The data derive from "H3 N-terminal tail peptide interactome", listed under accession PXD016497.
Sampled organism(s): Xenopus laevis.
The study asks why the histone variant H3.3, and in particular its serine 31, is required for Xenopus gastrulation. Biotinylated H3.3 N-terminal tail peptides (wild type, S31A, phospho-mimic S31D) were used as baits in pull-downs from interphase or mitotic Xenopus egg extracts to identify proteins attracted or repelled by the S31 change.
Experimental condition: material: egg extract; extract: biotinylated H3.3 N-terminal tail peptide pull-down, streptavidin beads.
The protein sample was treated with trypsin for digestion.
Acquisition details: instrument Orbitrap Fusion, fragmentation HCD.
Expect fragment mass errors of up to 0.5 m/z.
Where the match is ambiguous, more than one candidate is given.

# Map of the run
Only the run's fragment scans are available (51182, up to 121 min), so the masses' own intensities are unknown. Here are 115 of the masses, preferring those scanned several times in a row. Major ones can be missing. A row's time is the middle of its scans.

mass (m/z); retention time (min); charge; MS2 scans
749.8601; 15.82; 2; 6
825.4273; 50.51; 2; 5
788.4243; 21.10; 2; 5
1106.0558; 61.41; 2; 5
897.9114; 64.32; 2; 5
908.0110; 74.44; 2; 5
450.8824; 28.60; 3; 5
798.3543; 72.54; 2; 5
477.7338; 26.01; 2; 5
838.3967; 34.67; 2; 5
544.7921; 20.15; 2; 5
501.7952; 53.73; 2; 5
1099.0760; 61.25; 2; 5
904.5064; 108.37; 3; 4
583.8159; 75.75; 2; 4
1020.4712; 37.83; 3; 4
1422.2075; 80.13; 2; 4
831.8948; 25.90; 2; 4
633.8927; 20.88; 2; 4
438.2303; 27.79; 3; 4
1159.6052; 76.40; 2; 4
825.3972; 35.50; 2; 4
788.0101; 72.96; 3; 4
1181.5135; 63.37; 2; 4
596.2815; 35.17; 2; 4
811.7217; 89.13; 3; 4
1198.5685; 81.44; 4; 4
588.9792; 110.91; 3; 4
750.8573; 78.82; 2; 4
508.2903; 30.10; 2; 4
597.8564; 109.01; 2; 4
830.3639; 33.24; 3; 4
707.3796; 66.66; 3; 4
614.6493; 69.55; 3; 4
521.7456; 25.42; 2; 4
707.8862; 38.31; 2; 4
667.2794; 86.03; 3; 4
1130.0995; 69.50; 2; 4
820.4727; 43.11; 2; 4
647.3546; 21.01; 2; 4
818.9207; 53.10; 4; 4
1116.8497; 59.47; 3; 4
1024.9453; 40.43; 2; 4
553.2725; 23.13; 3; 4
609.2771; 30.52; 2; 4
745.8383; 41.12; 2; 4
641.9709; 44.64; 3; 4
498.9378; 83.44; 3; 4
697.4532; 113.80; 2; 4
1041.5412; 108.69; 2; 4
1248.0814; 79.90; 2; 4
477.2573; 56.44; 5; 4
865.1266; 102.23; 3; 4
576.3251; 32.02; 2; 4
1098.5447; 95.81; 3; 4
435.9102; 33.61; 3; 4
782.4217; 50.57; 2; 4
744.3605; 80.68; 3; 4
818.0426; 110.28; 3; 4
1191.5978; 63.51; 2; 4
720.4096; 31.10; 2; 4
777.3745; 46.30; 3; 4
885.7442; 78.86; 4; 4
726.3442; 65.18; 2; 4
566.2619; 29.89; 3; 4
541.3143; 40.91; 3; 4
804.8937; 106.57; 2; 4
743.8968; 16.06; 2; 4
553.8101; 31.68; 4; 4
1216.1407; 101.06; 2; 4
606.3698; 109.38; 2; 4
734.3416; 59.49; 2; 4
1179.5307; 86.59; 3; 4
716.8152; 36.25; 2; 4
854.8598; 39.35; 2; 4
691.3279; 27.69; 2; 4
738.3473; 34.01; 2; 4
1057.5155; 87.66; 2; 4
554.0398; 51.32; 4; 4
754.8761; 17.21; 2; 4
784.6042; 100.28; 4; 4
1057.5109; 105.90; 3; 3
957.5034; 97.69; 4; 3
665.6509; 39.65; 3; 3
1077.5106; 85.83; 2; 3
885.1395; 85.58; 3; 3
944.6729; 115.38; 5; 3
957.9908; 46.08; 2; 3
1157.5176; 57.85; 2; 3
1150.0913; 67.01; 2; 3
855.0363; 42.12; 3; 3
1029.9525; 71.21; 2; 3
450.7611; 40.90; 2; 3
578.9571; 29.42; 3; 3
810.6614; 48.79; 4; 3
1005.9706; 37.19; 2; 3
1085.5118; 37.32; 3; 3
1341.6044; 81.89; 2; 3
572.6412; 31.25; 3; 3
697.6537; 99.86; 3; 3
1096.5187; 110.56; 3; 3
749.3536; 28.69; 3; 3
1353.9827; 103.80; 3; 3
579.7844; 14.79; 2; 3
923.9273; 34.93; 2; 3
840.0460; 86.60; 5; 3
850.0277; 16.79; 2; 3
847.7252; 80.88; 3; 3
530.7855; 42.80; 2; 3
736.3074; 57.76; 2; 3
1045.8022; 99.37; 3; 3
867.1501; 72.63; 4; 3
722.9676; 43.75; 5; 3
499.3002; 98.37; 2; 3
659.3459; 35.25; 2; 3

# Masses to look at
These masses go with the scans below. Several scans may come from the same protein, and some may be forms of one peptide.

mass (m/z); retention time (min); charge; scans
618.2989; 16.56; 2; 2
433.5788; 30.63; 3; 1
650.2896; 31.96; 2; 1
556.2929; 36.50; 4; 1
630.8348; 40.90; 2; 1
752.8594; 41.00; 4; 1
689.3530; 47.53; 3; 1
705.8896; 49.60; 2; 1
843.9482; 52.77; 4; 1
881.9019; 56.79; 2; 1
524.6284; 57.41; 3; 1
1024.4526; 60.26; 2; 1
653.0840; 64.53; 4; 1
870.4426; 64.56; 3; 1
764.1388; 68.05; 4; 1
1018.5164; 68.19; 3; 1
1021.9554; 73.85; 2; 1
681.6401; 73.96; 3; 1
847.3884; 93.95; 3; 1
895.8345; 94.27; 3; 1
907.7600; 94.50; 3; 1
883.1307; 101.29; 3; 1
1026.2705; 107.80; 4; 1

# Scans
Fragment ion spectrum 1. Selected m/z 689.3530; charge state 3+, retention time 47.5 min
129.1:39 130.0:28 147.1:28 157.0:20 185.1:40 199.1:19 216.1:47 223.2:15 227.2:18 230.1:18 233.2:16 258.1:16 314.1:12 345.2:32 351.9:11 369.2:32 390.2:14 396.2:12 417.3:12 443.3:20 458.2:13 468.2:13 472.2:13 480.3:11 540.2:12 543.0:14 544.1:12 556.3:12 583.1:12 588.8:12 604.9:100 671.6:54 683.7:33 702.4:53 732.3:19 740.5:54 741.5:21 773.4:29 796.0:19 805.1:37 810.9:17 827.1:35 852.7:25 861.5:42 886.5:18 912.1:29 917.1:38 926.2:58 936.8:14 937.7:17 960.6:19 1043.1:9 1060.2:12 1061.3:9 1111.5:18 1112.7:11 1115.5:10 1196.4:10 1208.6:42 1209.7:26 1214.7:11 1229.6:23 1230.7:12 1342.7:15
Fragment assignments: 147.1 (y1 +K); 390.2 (y3 +NE); 443.3 (y7²⁺); 1115.5 (y9 +DD); 1229.6 (y10 +N); 1342.7 (y11 +L); 671.6 (y11²⁺); 740.5 (y12²⁺ +H); 805.1 (y13²⁺ +E); 861.5 (y14²⁺ +L); 926.2 (y15²⁺ +E); 216.1 (b2 +SQ); 345.2 (b3 +E); 458.2 (b4 +L); 960.6 (b16²⁺); 129.1 (y1-H2O); 258.1 (y2-H2O); 796.0 (y13-H2O²⁺); 917.1 (y15-H2O²⁺); 199.1 (b2-NH3); 773.4 (b13-H2O²⁺); 683.7 (p-H2O³⁺); 1230.7 (y10 iso1)
Hits:
* SQELEHLNDDIIRLNEK: 0.99
Protein: Nucleoprotein TPR (XELAEV_18025631mg, A0A974D021)

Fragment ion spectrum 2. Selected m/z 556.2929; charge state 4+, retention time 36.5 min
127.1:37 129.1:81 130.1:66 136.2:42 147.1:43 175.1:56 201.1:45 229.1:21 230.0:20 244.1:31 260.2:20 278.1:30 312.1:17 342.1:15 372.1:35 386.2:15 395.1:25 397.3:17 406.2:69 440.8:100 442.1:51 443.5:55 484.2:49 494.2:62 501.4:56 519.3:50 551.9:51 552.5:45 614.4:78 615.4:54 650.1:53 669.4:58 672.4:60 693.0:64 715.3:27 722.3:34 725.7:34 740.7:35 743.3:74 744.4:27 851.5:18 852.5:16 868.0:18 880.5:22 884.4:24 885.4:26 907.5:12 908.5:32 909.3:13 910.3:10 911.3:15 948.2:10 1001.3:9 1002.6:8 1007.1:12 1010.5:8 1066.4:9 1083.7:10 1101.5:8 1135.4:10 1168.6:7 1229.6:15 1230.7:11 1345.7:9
Against scan 1, this peptide measures about 156.11 Da heavier. Shared peaks include that scan's y1, y7²⁺, y10 and y12²⁺. Shifted by that mass: that scan's b3 to 501.4 (b4 here), b4 to 614.4 (b5 here).
Fragment assignments: 147.1 (y1 +K); 885.4 (y7); 443.5 (y7²⁺); 1229.6 (y10 +NDD); 740.7 (y12²⁺ +HL); 494.2 (y12³⁺); 244.1 (b2 +RS); 501.4 (b4 +QE); 614.4 (b5 +L); 743.3 (b6 +E); 880.5 (b7 +H); 440.8 (b7²⁺); 669.4 (b11²⁺); 725.7 (b12²⁺ +I); 693.0 (b17³⁺); 851.5 (b14-H2O²⁺); 715.3 (a6); 129.1 (a1 or y1-H2O); 372.1 (b3 or b6²⁺); 484.2 (b4-NH3 or b12³⁺); 551.9 (p-H2O⁴⁺); 744.4 (b6 iso1); 1230.7 (y10 iso1)
Hits:
* RSQELEHLNDDIIRLNEK: 0.99
Protein: Nucleoprotein TPR (XELAEV_18025631mg, A0A974D021)

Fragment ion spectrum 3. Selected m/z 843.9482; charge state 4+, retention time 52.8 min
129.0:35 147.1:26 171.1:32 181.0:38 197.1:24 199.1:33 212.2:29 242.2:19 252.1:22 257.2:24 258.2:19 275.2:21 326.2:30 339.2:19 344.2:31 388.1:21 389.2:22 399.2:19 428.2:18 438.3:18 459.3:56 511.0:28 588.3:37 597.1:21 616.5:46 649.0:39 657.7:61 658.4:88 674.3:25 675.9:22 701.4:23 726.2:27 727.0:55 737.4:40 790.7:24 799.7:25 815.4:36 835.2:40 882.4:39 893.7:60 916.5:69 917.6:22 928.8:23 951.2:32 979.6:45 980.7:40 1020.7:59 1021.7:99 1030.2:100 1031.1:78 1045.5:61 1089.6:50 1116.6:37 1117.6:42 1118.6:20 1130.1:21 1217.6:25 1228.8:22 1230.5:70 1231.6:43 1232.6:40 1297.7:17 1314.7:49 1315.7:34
Fragment assignments: 147.1 (y1 +K); 275.2 (y2 +Q); 388.1 (y3 +L); 459.3 (y4 +A); 588.3 (y5 +E); 701.4 (y6 +L); 815.4 (y7 +N); 916.5 (y8 +T); 1045.5 (y9 +E); 1116.6 (y10 +A); 1217.6 (y11 +T); 1314.7 (y12 +P); 257.2 (b2 +KK); 1020.7 (b9); 511.0 (b9²⁺); 1117.6 (b10 +P); 616.5 (b11²⁺ +N); 893.7 (b17²⁺); 951.2 (b18²⁺ +N(+0.98)); 979.6 (b19²⁺ +G); 1030.2 (b20²⁺ +T); 1297.7 (y12-NH3); 438.3 (b4-NH3); 326.2 (a3); 129.0 (y1-H2O or b2²⁺); 917.6 (y8 iso1); 1118.6 (b10 iso1); 1315.7 (y12 iso1)
Hits:
* KKPTPIQLNPNPEGTAVN(+0.98)GTPTAETNLEALQK: 0.60
* KKPTPIQLNPN(+0.98)PEGTAVNGTPTAETNLEALQK: 0.10
* KKPTPIQLN(+0.98)PNPEGTAVNGTPTAETNLEALQK: 0.10
* other: 0.20
The doubt is over which residue is modified.
Protein: Dual specificity mitogen-activated protein kinase kinase 1 (map2k1, Q05116), if the peptide is right

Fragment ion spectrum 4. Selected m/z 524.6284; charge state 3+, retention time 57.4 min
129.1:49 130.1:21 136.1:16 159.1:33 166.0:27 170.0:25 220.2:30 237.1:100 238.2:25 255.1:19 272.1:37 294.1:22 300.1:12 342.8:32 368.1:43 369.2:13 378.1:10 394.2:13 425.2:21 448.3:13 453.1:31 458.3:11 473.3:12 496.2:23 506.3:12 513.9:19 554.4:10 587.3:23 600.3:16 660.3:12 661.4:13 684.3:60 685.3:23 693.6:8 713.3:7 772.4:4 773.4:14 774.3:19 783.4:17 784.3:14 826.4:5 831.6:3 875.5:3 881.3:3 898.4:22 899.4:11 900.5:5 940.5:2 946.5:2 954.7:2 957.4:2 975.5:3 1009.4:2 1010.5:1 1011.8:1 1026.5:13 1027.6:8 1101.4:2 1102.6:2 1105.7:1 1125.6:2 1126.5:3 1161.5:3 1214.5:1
Fragment assignments: 473.3 (y4); 237.1 (y4²⁺); 587.3 (y5 +N); 294.1 (y5²⁺); 684.3 (y6 +P); 342.8 (y6²⁺); 783.4 (y7 +V); 898.4 (y8 +D); 1026.5 (y9 +K); 513.9 (y9²⁺); 1125.6 (y10 +V); 425.2 (y11³⁺ +F); 693.6 (y12²⁺ +L); 300.1 (b2 +WL); 881.3 (y8-NH3); 554.4 (y10-H2O²⁺); 772.4 (b6-NH3); 272.1 (a2); 159.1 (immonium W); 685.3 (y6 iso1); 899.4 (y8 iso1); 1027.6 (y9 iso1)
Hits:
* WLFVKDVPNGQLR: 0.99
Protein: YTH domain-containing family protein (ythdf2.S, Q6NTK2)

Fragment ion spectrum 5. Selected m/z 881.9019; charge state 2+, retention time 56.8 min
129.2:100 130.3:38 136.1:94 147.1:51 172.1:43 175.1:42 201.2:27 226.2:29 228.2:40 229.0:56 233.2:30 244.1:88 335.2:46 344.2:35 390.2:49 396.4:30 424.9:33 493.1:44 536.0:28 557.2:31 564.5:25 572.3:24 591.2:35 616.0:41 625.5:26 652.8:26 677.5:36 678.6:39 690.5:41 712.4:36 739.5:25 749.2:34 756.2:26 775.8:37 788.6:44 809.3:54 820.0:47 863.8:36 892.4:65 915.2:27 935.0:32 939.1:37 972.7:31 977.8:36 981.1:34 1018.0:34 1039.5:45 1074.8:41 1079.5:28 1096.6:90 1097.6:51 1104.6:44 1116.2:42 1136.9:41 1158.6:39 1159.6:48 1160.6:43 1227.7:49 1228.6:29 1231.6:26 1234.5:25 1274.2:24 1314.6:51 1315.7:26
Fragment assignments: 175.1 (y1 +R); 677.5 (y6); 892.4 (y8 +SQ); 1039.5 (y9 +F); 1096.6 (y10 +G); 1227.7 (y11 +M); 1314.6 (y12 +S); 172.1 (b2 +NG); 335.2 (b3 +Y); 1079.5 (y10-NH3); 136.1 (immonium Y); 1097.6 (y10 iso1); 1228.6 (y11 iso1); 1315.7 (y12 iso1)
Hits:
* NGYNSMGFSQGGQFLR: 0.99
Protein: Palmitoyl-protein thioesterase 1 (XELAEV_18004065mg, A0AA97PZI0)

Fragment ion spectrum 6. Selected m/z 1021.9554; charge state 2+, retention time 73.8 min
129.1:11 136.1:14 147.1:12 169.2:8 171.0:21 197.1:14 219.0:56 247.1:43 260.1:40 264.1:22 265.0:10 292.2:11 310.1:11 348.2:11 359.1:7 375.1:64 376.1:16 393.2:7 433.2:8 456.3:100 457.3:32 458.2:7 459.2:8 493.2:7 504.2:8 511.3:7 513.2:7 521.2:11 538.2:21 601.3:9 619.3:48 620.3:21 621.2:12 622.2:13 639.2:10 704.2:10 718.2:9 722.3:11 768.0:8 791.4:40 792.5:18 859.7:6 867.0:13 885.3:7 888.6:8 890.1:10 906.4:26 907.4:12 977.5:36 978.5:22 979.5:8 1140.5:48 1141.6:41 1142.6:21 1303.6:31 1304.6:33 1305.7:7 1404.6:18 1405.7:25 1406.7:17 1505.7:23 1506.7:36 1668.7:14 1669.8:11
Fragment assignments: 147.1 (y1 +K); 260.1 (y2 +I); 359.1 (y3 +V); 456.3 (y4 +P); 619.3 (y5 +Y); 791.4 (y7 +GD); 906.4 (y8 +D); 977.5 (y9 +A); 1140.5 (y10 +Y); 1303.6 (y11 +Y); 1404.6 (y12 +T); 1505.7 (y13 +T); 1668.7 (y14 +Y); 247.1 (b2 +DM); 375.1 (b3 +Q); 538.2 (b4 +Y); 639.2 (b5 +T); 129.1 (y1-H2O); 601.3 (y5-H2O); 888.6 (y8-H2O); 890.1 (y15-H2O²⁺); 521.2 (b4-NH3); 622.2 (b5-NH3); 722.3 (b6-H2O); 885.3 (b7-H2O); 219.0 (a2); 136.1 (immonium Y); 376.1 (b3 iso1); 457.3 (y4 iso1); 620.3 (y5 iso1); 792.5 (y7 iso1); 907.4 (y8 iso1); 978.5 (y9 iso1); 1141.6 (y10 iso1); 1669.8 (y14 iso1)
Hits:
* DMQYTTYYADGDYPVIK: 0.99
Protein: Zona pellucida sperm-binding protein 4 (zp4.S, Q91673)

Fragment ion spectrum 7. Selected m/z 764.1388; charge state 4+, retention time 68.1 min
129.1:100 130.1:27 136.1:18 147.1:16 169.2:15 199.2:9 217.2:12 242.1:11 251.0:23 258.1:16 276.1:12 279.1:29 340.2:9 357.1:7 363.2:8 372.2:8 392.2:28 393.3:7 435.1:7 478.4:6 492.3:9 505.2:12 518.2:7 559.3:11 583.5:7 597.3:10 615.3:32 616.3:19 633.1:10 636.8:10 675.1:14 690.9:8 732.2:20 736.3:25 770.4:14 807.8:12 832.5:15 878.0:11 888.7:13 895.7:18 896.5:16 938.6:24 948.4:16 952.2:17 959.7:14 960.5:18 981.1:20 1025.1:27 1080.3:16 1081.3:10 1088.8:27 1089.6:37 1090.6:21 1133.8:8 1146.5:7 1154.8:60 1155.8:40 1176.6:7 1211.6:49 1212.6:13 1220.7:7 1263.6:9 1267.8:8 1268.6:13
Fragment assignments: 147.1 (y1 +K); 276.1 (y2 +E); 518.2 (y4 +LE); 615.3 (y5 +P); 372.2 (y6²⁺ +K); 895.7 (y14²⁺); 960.5 (y15²⁺ +E); 1154.8 (y18²⁺ +MEE); 770.4 (y18³⁺); 1267.8 (y20²⁺ +LL); 981.1 (y23³⁺ +KDY); 242.1 (b2 +IK); 357.1 (b3 +D); 1268.6 (b20²⁺); 129.1 (y1-H2O); 258.1 (y2-H2O); 1080.3 (y17-H2O²⁺); 340.2 (b3-NH3); 597.3 (y5-H2O or y14³⁺); 807.8 (y19³⁺ or b19-H2O³⁺); 136.1 (immonium Y)
Hits:
* IKDYLLMEEEFIRNQEQMKPLEEK: 0.99
Protein: 26S proteasome regulatory subunit 4 (XELAEV_18039531mg, A0A974C7R6)

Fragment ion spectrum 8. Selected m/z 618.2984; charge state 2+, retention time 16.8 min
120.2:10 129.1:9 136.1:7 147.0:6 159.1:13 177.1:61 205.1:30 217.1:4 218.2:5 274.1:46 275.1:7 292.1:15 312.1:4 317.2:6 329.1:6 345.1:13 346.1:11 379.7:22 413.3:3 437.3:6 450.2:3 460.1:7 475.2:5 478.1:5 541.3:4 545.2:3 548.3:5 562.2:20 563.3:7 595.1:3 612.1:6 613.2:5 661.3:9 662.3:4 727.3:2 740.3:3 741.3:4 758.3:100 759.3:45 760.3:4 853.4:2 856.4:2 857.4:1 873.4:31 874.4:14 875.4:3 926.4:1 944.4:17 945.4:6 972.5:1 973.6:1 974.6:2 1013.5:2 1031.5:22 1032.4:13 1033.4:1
Fragment assignments: 147.0 (y1 +K); 218.2 (y2 +A); 346.1 (y3 +Q); 475.2 (y4 +E); 562.2 (y5 +S); 661.3 (y6 +V); 758.3 (y7 +P); 379.7 (y7²⁺); 873.4 (y8 +D); 437.3 (y8²⁺); 944.4 (y9 +A); 1031.5 (y10 +S); 205.1 (b2 +GF); 292.1 (b3 +S); 478.1 (b5 +AD); 129.1 (y1-H2O); 329.1 (y3-NH3); 545.2 (y5-NH3); 740.3 (y7-H2O); 741.3 (y7-NH3); 856.4 (y8-NH3); 926.4 (y9-H2O); 1013.5 (y10-H2O); 274.1 (b3-H2O); 345.1 (b4-H2O); 460.1 (b5-H2O); 177.1 (a2); 450.2 (a5); 120.2 (immonium F); 563.3 (y5 iso1); 662.3 (y6 iso1); 759.3 (y7 iso1); 874.4 (y8 iso1); 945.4 (y9 iso1); 1032.4 (y10 iso1)
Hits:
* GFSADPVSEQAK: 0.99
Protein: a variant or close relative of Uncharacterized protein zpy1.L isoform X1 (zpy1.L, A0A8J0USK1)

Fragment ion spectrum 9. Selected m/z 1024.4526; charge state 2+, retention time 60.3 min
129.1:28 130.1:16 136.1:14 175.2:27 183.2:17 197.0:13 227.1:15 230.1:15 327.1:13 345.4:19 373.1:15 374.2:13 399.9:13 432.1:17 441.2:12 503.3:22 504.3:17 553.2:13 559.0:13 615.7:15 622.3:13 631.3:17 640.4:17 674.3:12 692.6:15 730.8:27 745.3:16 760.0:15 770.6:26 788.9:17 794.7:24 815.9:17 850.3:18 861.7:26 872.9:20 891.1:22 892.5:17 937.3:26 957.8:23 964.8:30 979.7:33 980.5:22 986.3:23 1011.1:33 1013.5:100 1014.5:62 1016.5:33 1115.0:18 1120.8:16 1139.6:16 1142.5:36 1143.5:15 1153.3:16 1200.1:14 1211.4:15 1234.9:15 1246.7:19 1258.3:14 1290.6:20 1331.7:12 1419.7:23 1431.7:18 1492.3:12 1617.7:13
Fragment assignments: 175.2 (y1 +R); 432.1 (y3 +QE); 503.3 (y4 +A); 640.4 (y5 +H); 1013.5 (y8 +PYL); 1142.5 (y9 +E); 622.3 (y5-H2O); 872.9 (b15²⁺ or y14-H2O²⁺); 136.1 (immonium Y); 1014.5 (y8 iso1); 1143.5 (y9 iso1)
Hits:
* DGLNDDEFEPYLHAQER: 0.98
Protein: YTH domain-containing family protein (ythdf2.S, Q6NTK2)

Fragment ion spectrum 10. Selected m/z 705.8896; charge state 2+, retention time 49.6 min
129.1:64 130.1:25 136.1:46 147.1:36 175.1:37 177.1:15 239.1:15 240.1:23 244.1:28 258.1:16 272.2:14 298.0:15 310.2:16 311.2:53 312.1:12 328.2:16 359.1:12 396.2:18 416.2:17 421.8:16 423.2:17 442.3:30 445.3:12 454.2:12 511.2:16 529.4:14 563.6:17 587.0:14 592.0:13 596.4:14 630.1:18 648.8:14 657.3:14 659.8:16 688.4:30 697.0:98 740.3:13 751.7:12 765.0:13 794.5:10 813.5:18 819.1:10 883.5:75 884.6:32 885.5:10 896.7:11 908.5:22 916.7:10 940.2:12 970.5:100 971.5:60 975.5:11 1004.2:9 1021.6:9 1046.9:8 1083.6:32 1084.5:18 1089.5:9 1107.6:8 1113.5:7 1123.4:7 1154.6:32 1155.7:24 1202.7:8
Fragment assignments: 175.1 (y1 +R); 416.2 (y3 +LQ); 529.4 (y4 +I); 657.3 (y5 +Q); 883.5 (y7 +PE); 442.3 (y7²⁺); 970.5 (y8 +S); 1083.6 (y9 +I); 1154.6 (y10 +A); 328.2 (b3 +QQA); 239.1 (b2-H2O); 240.1 (b2-NH3); 310.2 (b3-H2O); 311.2 (b3-NH3); 423.2 (b4-H2O); 511.2 (b5-NH3); 697.0 (p-H2O²⁺); 884.6 (y7 iso1); 971.5 (y8 iso1); 1084.5 (y9 iso1); 1155.7 (y10 iso1)
Hits:
* QQAISPEQILQR: 0.99
Protein: Peroxisomal bifunctional enzyme (ehhadh.S, A0A1L8EPM2)

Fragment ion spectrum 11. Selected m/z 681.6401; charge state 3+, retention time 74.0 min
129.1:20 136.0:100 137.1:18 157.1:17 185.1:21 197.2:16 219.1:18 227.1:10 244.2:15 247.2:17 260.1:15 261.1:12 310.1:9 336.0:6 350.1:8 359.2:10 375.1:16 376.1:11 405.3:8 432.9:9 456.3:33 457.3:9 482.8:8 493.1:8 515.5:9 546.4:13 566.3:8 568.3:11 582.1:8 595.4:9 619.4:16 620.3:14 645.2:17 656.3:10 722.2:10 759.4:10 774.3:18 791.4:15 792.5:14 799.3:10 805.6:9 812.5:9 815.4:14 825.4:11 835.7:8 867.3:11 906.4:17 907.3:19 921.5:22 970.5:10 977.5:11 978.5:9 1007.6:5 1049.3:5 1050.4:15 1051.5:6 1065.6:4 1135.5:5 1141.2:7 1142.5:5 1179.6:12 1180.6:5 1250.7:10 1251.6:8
The same neutral mass as scan 6, in a different charge state and at about the same time. Shared peaks include that scan's b3, y2, y3, y4, y5, y7, y8 and y9.
Fragment assignments: 260.1 (y2 +IK); 359.2 (y3 +V); 456.3 (y4 +P); 619.4 (y5 +Y); 310.1 (y5²⁺); 791.4 (y7 +GD); 906.4 (y8 +D); 977.5 (y9 +A); 247.2 (b2 +DM); 375.1 (b3 +Q); 129.1 (y1-H2O); 774.3 (y7-NH3); 722.2 (b6-H2O); 1049.3 (b8-NH3); 219.1 (a2); 136.0 (immonium Y); 457.3 (y4 iso1); 978.5 (y9 iso1)
Hits:
* DMQYTTYYADGDYPVIK: 0.99
Protein: Zona pellucida sperm-binding protein 4 (zp4.S, Q91673)

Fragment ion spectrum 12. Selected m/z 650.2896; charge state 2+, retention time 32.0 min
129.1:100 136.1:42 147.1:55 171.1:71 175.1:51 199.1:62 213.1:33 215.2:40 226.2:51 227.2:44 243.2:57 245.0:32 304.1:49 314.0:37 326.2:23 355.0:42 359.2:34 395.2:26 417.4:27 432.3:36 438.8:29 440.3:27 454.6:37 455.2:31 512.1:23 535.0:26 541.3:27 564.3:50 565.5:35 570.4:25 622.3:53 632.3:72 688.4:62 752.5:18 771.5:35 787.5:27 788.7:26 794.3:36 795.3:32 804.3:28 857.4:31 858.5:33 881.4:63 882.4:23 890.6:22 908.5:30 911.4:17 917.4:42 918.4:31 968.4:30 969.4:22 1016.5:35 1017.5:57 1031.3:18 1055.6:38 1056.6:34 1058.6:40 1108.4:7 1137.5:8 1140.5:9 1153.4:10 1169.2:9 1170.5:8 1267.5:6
Fragment assignments: 175.1 (y1 +R); 417.4 (y3 +LE); 564.3 (y4 +F); 794.3 (y6 +TE); 881.4 (y7 +S); 968.4 (y8 +S); 1055.6 (y9 +S); 1170.5 (y10 +D); 245.0 (b2 +ED); 1153.4 (y10-NH3); 314.0 (b3-H2O); 1108.4 (b10-NH3); 304.1 (y2 or a3); 882.4 (y7 iso1); 969.4 (y8 iso1)
Hits:
* EDSSSTEFLER: 0.99
Protein: Sorting nexin-1 (snx1.L, Q6NRS4)

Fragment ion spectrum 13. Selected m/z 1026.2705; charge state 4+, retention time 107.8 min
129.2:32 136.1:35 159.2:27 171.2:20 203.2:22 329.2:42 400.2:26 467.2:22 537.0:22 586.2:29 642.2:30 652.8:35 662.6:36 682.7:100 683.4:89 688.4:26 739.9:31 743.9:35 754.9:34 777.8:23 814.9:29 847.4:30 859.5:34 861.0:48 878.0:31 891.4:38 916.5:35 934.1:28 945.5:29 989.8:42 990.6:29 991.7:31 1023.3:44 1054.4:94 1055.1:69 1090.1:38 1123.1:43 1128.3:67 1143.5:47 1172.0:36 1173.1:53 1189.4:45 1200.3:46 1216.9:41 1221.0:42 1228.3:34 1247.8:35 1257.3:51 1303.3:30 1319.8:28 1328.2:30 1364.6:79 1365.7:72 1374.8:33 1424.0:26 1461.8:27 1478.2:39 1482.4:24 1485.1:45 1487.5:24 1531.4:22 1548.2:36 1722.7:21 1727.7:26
Fragment assignments: 329.2 (y3 +GPR); 586.2 (y11²⁺); 1364.6 (y13 +PP); 916.5 (y18²⁺); 642.2 (b5); 1172.0 (b19²⁺); 1200.3 (b20²⁺ +G); 467.2 (a4); 688.4 (y6-H2O or b11-H2O²⁺); 1054.4 (b8 or b17²⁺); 136.1 (immonium Y); 159.2 (immonium W); 1365.7 (y13 iso1)
Hits:
* LHEDFIWLHDSLIETEEYAGLIIPPAPAKPDFDGPR: 0.90
Protein: Sorting nexin (snx5.S, A0A1L8G1U3)

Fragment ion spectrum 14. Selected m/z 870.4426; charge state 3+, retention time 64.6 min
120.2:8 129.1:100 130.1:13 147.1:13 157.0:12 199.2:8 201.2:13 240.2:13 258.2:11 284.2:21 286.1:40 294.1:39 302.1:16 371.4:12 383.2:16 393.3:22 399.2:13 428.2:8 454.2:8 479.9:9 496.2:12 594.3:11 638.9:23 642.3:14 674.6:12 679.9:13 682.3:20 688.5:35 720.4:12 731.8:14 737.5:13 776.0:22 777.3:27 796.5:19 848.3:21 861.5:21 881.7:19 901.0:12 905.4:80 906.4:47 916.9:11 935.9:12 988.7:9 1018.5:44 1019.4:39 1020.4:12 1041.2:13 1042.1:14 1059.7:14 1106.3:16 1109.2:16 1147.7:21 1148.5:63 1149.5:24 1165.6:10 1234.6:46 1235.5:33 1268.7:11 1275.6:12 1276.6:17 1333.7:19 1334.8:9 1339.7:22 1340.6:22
Fragment assignments: 147.1 (y1 +K); 294.1 (y2 +F); 393.3 (y3 +V); 720.4 (y7); 777.3 (y8 +G); 848.3 (y9 +A); 905.4 (y10 +G); 1018.5 (y11 +L); 1147.7 (y12 +E); 1234.6 (y13 +S); 1333.7 (y14 +V); 1042.1 (y20²⁺); 1106.3 (y21²⁺ +K); 157.0 (b2 +VG); 286.1 (b3 +E); 399.2 (b4 +L); 642.3 (b6 +KD); 1148.5 (b10); 1276.6 (b11 +K); 638.9 (b11²⁺); 688.5 (b12²⁺ +V); 881.7 (b16²⁺); 916.9 (b17²⁺ +A); 1059.7 (b21²⁺); 1109.2 (b22²⁺ +V); 258.2 (a3); 129.1 (a2 or y1-H2O); 731.8 (b13²⁺ or y15²⁺); 120.2 (immonium F); 906.4 (y10 iso1); 1149.5 (b10 iso1); 1235.5 (y13 iso1); 1334.8 (y14 iso1)
Hits:
* VGELKDDDFEKVSELGAGNGGVVFK: 0.99
Protein: Dual specificity mitogen-activated protein kinase kinase 1 (map2k1, Q05116)

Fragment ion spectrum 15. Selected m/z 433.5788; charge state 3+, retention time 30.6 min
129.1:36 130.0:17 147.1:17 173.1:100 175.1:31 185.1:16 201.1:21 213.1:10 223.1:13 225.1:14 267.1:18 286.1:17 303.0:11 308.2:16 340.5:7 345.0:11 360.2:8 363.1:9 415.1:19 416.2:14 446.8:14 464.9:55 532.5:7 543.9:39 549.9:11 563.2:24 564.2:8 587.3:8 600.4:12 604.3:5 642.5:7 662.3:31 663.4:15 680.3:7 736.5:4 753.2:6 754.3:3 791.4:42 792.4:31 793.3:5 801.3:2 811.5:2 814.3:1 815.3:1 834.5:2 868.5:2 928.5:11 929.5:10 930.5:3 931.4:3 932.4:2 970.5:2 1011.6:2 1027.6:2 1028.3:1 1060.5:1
Fragment assignments: 175.1 (y1 +R); 563.2 (y4 +FLQ); 662.3 (y5 +V); 791.4 (y6 +E); 928.5 (y7 +H); 464.9 (y7²⁺); 1027.6 (y8 +V); 549.9 (y9²⁺ +A); 201.1 (b2 +TV); 736.5 (b7); 286.1 (y2-NH3); 173.1 (a2); 564.2 (y4 iso1); 663.4 (y5 iso1)
Hits:
* TVAVHEVFLQR: 0.99
Protein: Sorting nexin (snx5.S, A0A1L8G1U3)

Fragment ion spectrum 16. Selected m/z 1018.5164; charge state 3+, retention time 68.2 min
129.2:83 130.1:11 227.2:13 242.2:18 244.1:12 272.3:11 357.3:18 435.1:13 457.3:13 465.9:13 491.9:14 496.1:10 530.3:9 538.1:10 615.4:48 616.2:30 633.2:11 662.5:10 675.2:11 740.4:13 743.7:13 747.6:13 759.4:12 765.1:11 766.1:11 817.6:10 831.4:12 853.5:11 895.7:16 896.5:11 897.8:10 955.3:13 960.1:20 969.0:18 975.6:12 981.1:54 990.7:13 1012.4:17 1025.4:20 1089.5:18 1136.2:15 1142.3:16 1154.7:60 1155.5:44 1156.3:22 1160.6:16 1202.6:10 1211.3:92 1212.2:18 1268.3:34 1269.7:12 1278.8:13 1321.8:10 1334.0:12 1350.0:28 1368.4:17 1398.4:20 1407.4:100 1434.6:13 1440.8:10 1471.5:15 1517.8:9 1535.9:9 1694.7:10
Same neutral mass as scan 7, at another charge and at about the same time. Shared peaks include that scan's b2, b3, y5, y14²⁺, y15²⁺, y18²⁺ and y23³⁺.
Fragment assignments: 615.4 (y5); 743.7 (y6 +K); 895.7 (y14²⁺); 960.1 (y15²⁺ +E); 1089.5 (y17²⁺ +EE); 1154.7 (y18²⁺ +M); 1211.3 (y19²⁺ +L); 981.1 (y23³⁺); 242.2 (b2 +IK); 357.3 (b3 +D); 129.2 (y1-H2O); 633.2 (b5 or b10²⁺)
Hits:
* IKDYLLMEEEFIRNQEQMKPLEEK: 0.99
Protein: 26S proteasome regulatory subunit 4 (XELAEV_18039531mg, A0A974C7R6)

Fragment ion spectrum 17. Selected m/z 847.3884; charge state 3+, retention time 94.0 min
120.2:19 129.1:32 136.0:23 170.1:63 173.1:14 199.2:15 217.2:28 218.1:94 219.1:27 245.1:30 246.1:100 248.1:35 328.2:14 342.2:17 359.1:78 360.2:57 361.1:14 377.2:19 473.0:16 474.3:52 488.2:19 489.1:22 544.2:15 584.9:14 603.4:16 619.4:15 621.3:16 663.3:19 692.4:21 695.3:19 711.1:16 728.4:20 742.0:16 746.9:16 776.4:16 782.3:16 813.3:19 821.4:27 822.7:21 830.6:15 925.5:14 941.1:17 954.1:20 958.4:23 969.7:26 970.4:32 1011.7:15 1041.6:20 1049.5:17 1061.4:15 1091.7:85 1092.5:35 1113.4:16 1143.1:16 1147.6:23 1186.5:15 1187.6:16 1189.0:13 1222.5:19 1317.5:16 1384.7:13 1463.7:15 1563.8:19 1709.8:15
Fragment assignments: 248.1 (y2 +TK); 377.2 (y3 +E); 474.3 (y4 +P); 621.3 (y5 +F); 692.4 (y6 +A); 821.4 (y7 +E); 958.4 (y8 +H); 1186.5 (y10 +DL); 488.2 (y12³⁺ +FE); 1563.8 (y13 +T); 782.3 (y13²⁺); 969.7 (y16²⁺ +DQM); 1091.7 (y18²⁺ +PF); 246.1 (b2 +NM); 359.1 (b3 +I); 603.4 (b5 +PF); 129.1 (y1-H2O); 584.9 (y10-H2O²⁺); 342.2 (b3-NH3); 1061.4 (b9-NH3); 218.1 (a2); 120.2 (immonium F)
Hits:
* NMIPFDQMTFEDLHEAFPETK: 0.99
Protein: ATP synthase subunit d, mitochondrial (atp5pd.L, Q6IRP7)

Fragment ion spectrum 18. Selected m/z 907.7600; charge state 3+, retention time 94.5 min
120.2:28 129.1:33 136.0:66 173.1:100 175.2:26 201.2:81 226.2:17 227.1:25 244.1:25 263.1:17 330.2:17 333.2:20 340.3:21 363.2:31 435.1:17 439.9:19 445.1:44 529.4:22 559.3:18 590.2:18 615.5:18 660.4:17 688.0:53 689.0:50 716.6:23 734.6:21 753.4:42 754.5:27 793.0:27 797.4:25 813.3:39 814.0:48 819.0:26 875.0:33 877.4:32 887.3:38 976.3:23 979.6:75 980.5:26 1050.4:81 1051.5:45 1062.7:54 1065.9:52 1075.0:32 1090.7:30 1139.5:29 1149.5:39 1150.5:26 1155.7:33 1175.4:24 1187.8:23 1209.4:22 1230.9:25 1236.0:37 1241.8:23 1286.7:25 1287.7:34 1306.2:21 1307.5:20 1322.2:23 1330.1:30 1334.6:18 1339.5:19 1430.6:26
Fragment assignments: 175.2 (y1 +R); 363.2 (y3 +MG); 688.0 (y6 +PLD); 1050.4 (y9 +AQY); 1149.5 (y10 +V); 1286.7 (y11 +H); 813.3 (y14²⁺ +PEI); 887.3 (y15²⁺ +F); 615.5 (y16³⁺ +A); 1139.5 (y21²⁺); 201.2 (b2 +SL); 330.2 (b3 +E); 445.1 (b4 +D); 1175.4 (b12-H2O); 173.1 (a2); 979.6 (y18²⁺ or y8); 1065.9 (b20²⁺ or y20²⁺); 120.2 (immonium F); 136.0 (immonium Y); 1051.5 (y9 iso1); 1150.5 (y10 iso1)
Hits:
* SLEDFGDGGAFPEIHVAQYPLDMGR: 0.99
Protein: SNW domain-containing protein 1 (snw1.L, A0A8J0TKF2)

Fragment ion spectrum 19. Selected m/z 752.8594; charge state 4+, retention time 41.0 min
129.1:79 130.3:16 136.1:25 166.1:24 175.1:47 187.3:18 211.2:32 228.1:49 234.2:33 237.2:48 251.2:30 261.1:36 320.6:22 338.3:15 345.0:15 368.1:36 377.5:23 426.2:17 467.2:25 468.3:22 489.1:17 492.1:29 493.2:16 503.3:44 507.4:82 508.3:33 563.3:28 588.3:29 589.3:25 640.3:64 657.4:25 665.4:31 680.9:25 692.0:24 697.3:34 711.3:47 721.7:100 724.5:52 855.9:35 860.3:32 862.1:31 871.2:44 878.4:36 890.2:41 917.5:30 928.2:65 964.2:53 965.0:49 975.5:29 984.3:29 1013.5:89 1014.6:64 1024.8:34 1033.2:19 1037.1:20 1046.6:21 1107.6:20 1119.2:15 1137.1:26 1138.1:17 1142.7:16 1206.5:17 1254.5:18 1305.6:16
Relative to scan 9, this peptide measures about 960.52 Da heavier. The peaks in common include scan 9's y1, y4, y5, y8 and y9.
Fragment assignments: 175.1 (y1 +R); 503.3 (y4 +AQE); 640.3 (y5 +H); 320.6 (y5²⁺); 1013.5 (y8 +PYL); 507.4 (y8²⁺); 1142.7 (y9 +E); 588.3 (y14³⁺); 1024.8 (y17²⁺ +DGL); 1137.1 (y19²⁺ +PK); 1305.6 (y22²⁺ +SLH); 228.1 (b2 +VQ); 680.9 (b13²⁺); 860.3 (b16²⁺ +DDE); 211.2 (b2-NH3); 136.1 (immonium Y); 1014.6 (y8 iso1)
Hits:
* VQNGSLHPKDGLNDDEFEPYLHAQER: 0.99
Protein: YTH domain-containing family protein (ythdf2.S, Q6NTK2)

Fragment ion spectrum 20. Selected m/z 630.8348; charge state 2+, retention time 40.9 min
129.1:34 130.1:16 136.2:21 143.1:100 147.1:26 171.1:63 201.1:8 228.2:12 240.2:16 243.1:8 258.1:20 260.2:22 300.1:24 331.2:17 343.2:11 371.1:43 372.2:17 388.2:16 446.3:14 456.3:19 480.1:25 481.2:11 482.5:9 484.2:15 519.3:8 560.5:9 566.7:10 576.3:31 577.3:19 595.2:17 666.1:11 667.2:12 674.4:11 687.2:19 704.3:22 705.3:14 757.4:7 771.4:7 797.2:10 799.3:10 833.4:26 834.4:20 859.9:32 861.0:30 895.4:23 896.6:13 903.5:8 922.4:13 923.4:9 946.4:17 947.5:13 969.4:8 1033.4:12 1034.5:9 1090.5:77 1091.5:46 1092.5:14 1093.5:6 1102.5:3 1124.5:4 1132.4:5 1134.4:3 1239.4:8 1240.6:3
Fragment assignments: 147.1 (y1 +K); 260.2 (y2 +L); 331.2 (y3 +A); 388.2 (y4 +G); 519.3 (y5 +M); 576.3 (y6 +G); 704.3 (y7 +Q); 833.4 (y8 +E); 946.4 (y9 +I); 1033.4 (y10 +S); 1090.5 (y11 +G); 171.1 (b2 +AV); 228.2 (b3 +G); 129.1 (y1-H2O); 243.1 (y2-NH3); 143.1 (a2); 947.5 (y9 iso1); 1034.5 (y10 iso1); 1091.5 (y11 iso1)
Hits:
* AVGSIEQGMGALK: 0.70
* AVGSLEQGMGALK: 0.30
These differ only by I and L, which have the same mass.
Protein: YTH domain-containing family protein (ythdf2.S, Q6NTK2)

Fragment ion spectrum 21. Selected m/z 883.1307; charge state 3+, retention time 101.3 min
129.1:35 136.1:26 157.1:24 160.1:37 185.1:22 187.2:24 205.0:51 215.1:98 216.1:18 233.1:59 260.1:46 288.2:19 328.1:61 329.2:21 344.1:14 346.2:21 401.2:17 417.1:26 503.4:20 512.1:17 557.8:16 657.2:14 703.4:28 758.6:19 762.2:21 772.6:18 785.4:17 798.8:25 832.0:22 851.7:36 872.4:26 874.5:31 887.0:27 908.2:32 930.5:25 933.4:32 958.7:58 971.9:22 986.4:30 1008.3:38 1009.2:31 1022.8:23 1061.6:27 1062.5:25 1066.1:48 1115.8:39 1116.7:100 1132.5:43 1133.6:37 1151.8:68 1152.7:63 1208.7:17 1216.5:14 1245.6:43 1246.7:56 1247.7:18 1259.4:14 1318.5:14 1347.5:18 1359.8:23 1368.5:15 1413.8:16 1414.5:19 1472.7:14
Fragment assignments: 260.1 (y2 +IK); 503.4 (y5 +GAD); 703.4 (y7 +LS); 933.4 (y9 +DD); 1061.6 (y10 +K); 1132.5 (y11 +A); 1245.6 (y12 +L); 851.7 (y16²⁺); 908.2 (y17²⁺ +L); 958.7 (y18²⁺ +T); 1008.3 (y19²⁺ +V); 1115.8 (y21²⁺ +TD); 1151.8 (y22²⁺ +A); 233.1 (b2 +MT); 346.2 (b3 +L); 417.1 (b4 +A); 758.6 (b14²⁺); 129.1 (y1-H2O); 215.1 (b2-H2O); 328.1 (b3-H2O); 205.0 (a2); 1133.6 (y11 iso1)
Hits:
* MTLATDVTLDDLILAKDDLSGADIK: 0.99
Protein: 26S proteasome regulatory subunit 4 (XELAEV_18039531mg, A0A974C7R6)

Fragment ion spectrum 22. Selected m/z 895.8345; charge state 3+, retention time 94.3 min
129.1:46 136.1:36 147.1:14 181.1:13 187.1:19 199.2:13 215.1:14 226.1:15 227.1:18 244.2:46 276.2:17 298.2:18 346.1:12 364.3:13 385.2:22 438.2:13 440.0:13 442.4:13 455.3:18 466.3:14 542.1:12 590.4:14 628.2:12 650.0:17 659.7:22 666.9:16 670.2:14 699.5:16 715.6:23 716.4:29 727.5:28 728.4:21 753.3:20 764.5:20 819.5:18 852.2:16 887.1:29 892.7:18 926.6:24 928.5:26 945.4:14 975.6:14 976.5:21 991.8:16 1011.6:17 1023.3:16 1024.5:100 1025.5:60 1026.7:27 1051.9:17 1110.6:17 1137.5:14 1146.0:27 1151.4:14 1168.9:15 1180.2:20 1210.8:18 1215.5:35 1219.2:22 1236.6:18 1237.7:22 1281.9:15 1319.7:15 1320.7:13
Fragment assignments: 147.1 (y1 +K); 244.2 (y2 +P); 727.5 (y7); 364.3 (y7²⁺); 1024.5 (y10 +PTV); 1236.6 (y12 +IV); 975.6 (y18²⁺); 1215.5 (y23²⁺); 129.1 (y1-H2O); 226.1 (y2-H2O); 227.1 (y2-NH3); 716.4 (b13-H2O²⁺); 136.1 (immonium Y); 1025.5 (y10 iso1)
Hits:
* QQSAGYTPIFKDIIVPTVPSLSVPK: 0.90
Protein: Exocyst complex component 3 (exoc3.L, A0A8J0VKK4)

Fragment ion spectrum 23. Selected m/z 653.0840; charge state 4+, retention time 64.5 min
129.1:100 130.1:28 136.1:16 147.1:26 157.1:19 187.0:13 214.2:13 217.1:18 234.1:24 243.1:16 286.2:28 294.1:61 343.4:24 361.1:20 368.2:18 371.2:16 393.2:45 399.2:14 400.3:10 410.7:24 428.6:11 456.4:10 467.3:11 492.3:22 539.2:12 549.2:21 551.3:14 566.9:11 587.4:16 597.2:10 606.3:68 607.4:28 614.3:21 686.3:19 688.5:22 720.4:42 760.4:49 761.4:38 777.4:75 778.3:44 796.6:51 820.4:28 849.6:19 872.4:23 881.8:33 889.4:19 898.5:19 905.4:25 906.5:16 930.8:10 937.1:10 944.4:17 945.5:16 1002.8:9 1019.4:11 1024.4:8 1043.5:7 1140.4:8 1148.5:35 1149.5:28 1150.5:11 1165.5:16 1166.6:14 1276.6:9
Same neutral mass as scan 14, in a different charge state and at about the same time. Recurring here: that scan's b12²⁺, b16²⁺, y1, y2, y3, y7, y8 and y10.
Fragment assignments: 147.1 (y1 +K); 294.1 (y2 +F); 393.2 (y3 +V); 492.3 (y4 +V); 549.2 (y5 +G); 606.3 (y6 +G); 720.4 (y7 +N); 777.4 (y8 +G); 905.4 (y10 +GA); 157.1 (b2 +VG); 286.2 (b3 +E); 399.2 (b4 +L); 872.4 (b8); 1019.4 (b9 +F); 1148.5 (b10 +E); 1276.6 (b11 +K); 688.5 (b12²⁺ +V); 796.6 (b14²⁺ +SE); 881.8 (b16²⁺ +LG); 760.4 (y8-NH3); 371.2 (a4); 129.1 (a2 or y1-H2O); 607.4 (y6 iso1); 778.3 (y8 iso1); 906.5 (y10 iso1); 1149.5 (b10 iso1)
Hits:
* VGELKDDDFEKVSELGAGNGGVVFK: 0.99
Protein: Dual specificity mitogen-activated protein kinase kinase 1 (map2k1, Q05116)

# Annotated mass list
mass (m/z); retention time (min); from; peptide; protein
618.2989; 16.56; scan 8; GFSADPVSEQAK; a variant or close relative of zpy1.L
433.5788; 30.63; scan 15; TVAVHEVFLQR; snx5.S
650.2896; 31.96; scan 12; EDSSSTEFLER; snx1.L
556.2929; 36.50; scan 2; RSQELEHLNDDIIRLNEK; Nucleoprotein TPR (A0A974D021)
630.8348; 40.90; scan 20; AVGSIEQGMGALK (I or L uncertain); ythdf2.S
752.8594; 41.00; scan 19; VQNGSLHPKDGLNDDEFEPYLHAQER; ythdf2.S
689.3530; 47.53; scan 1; SQELEHLNDDIIRLNEK; Nucleoprotein TPR (A0A974D021)
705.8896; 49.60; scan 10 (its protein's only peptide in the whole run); QQAISPEQILQR; ehhadh.S (rests on one peptide)
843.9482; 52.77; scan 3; KKPTPIQLNPNPEGTAVN(+0.98)GTPTAETNLEALQK (uncertain); map2k1, if the peptide is right
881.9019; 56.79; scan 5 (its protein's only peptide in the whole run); NGYNSMGFSQGGQFLR; Palmitoyl-protein thioesterase 1 (A0AA97PZI0) (rests on one peptide)
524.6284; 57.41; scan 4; WLFVKDVPNGQLR; ythdf2.S
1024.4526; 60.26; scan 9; DGLNDDEFEPYLHAQER; ythdf2.S
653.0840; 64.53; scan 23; VGELKDDDFEKVSELGAGNGGVVFK; map2k1
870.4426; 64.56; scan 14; VGELKDDDFEKVSELGAGNGGVVFK; map2k1
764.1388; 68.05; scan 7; IKDYLLMEEEFIRNQEQMKPLEEK; 26S proteasome regulatory subunit 4 (A0A974C7R6)
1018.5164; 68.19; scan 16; IKDYLLMEEEFIRNQEQMKPLEEK; 26S proteasome regulatory subunit 4 (A0A974C7R6)
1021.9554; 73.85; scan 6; DMQYTTYYADGDYPVIK; zp4.S
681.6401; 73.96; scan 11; DMQYTTYYADGDYPVIK; zp4.S
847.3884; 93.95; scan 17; NMIPFDQMTFEDLHEAFPETK; atp5pd.L
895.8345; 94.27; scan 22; QQSAGYTPIFKDIIVPTVPSLSVPK; exoc3.L
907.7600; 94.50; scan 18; SLEDFGDGGAFPEIHVAQYPLDMGR; snw1.L
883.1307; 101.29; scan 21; MTLATDVTLDDLILAKDDLSGADIK; 26S proteasome regulatory subunit 4 (A0A974C7R6)
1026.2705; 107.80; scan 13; LHEDFIWLHDSLIETEEYAGLIIPPAPAKPDFDGPR; snx5.S

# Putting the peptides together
- Scans 1 and 2: 2 peptides of Nucleoprotein TPR (XELAEV_18025631mg, A0A974D021). These scans cover residues 134-151 of its 2321 residues.
- Scans 4, 9, 19 and 20: 4 peptides of YTH domain-containing family protein (ythdf2.S, Q6NTK2). These scans cover residues 18-43, 176-188 and 417-429 of its 494 residues.
- Scans 7, 16 and 21: 2 peptides of 26S proteasome regulatory subunit 4 (XELAEV_18039531mg, A0A974C7R6). These scans cover residues 68-91 and 372-396 of its 440 residues.
- Scans 13 and 15: 2 peptides of Sorting nexin (snx5.S, A0A1L8G1U3). These scans cover residues 82-117 and 153-163 of its 418 residues.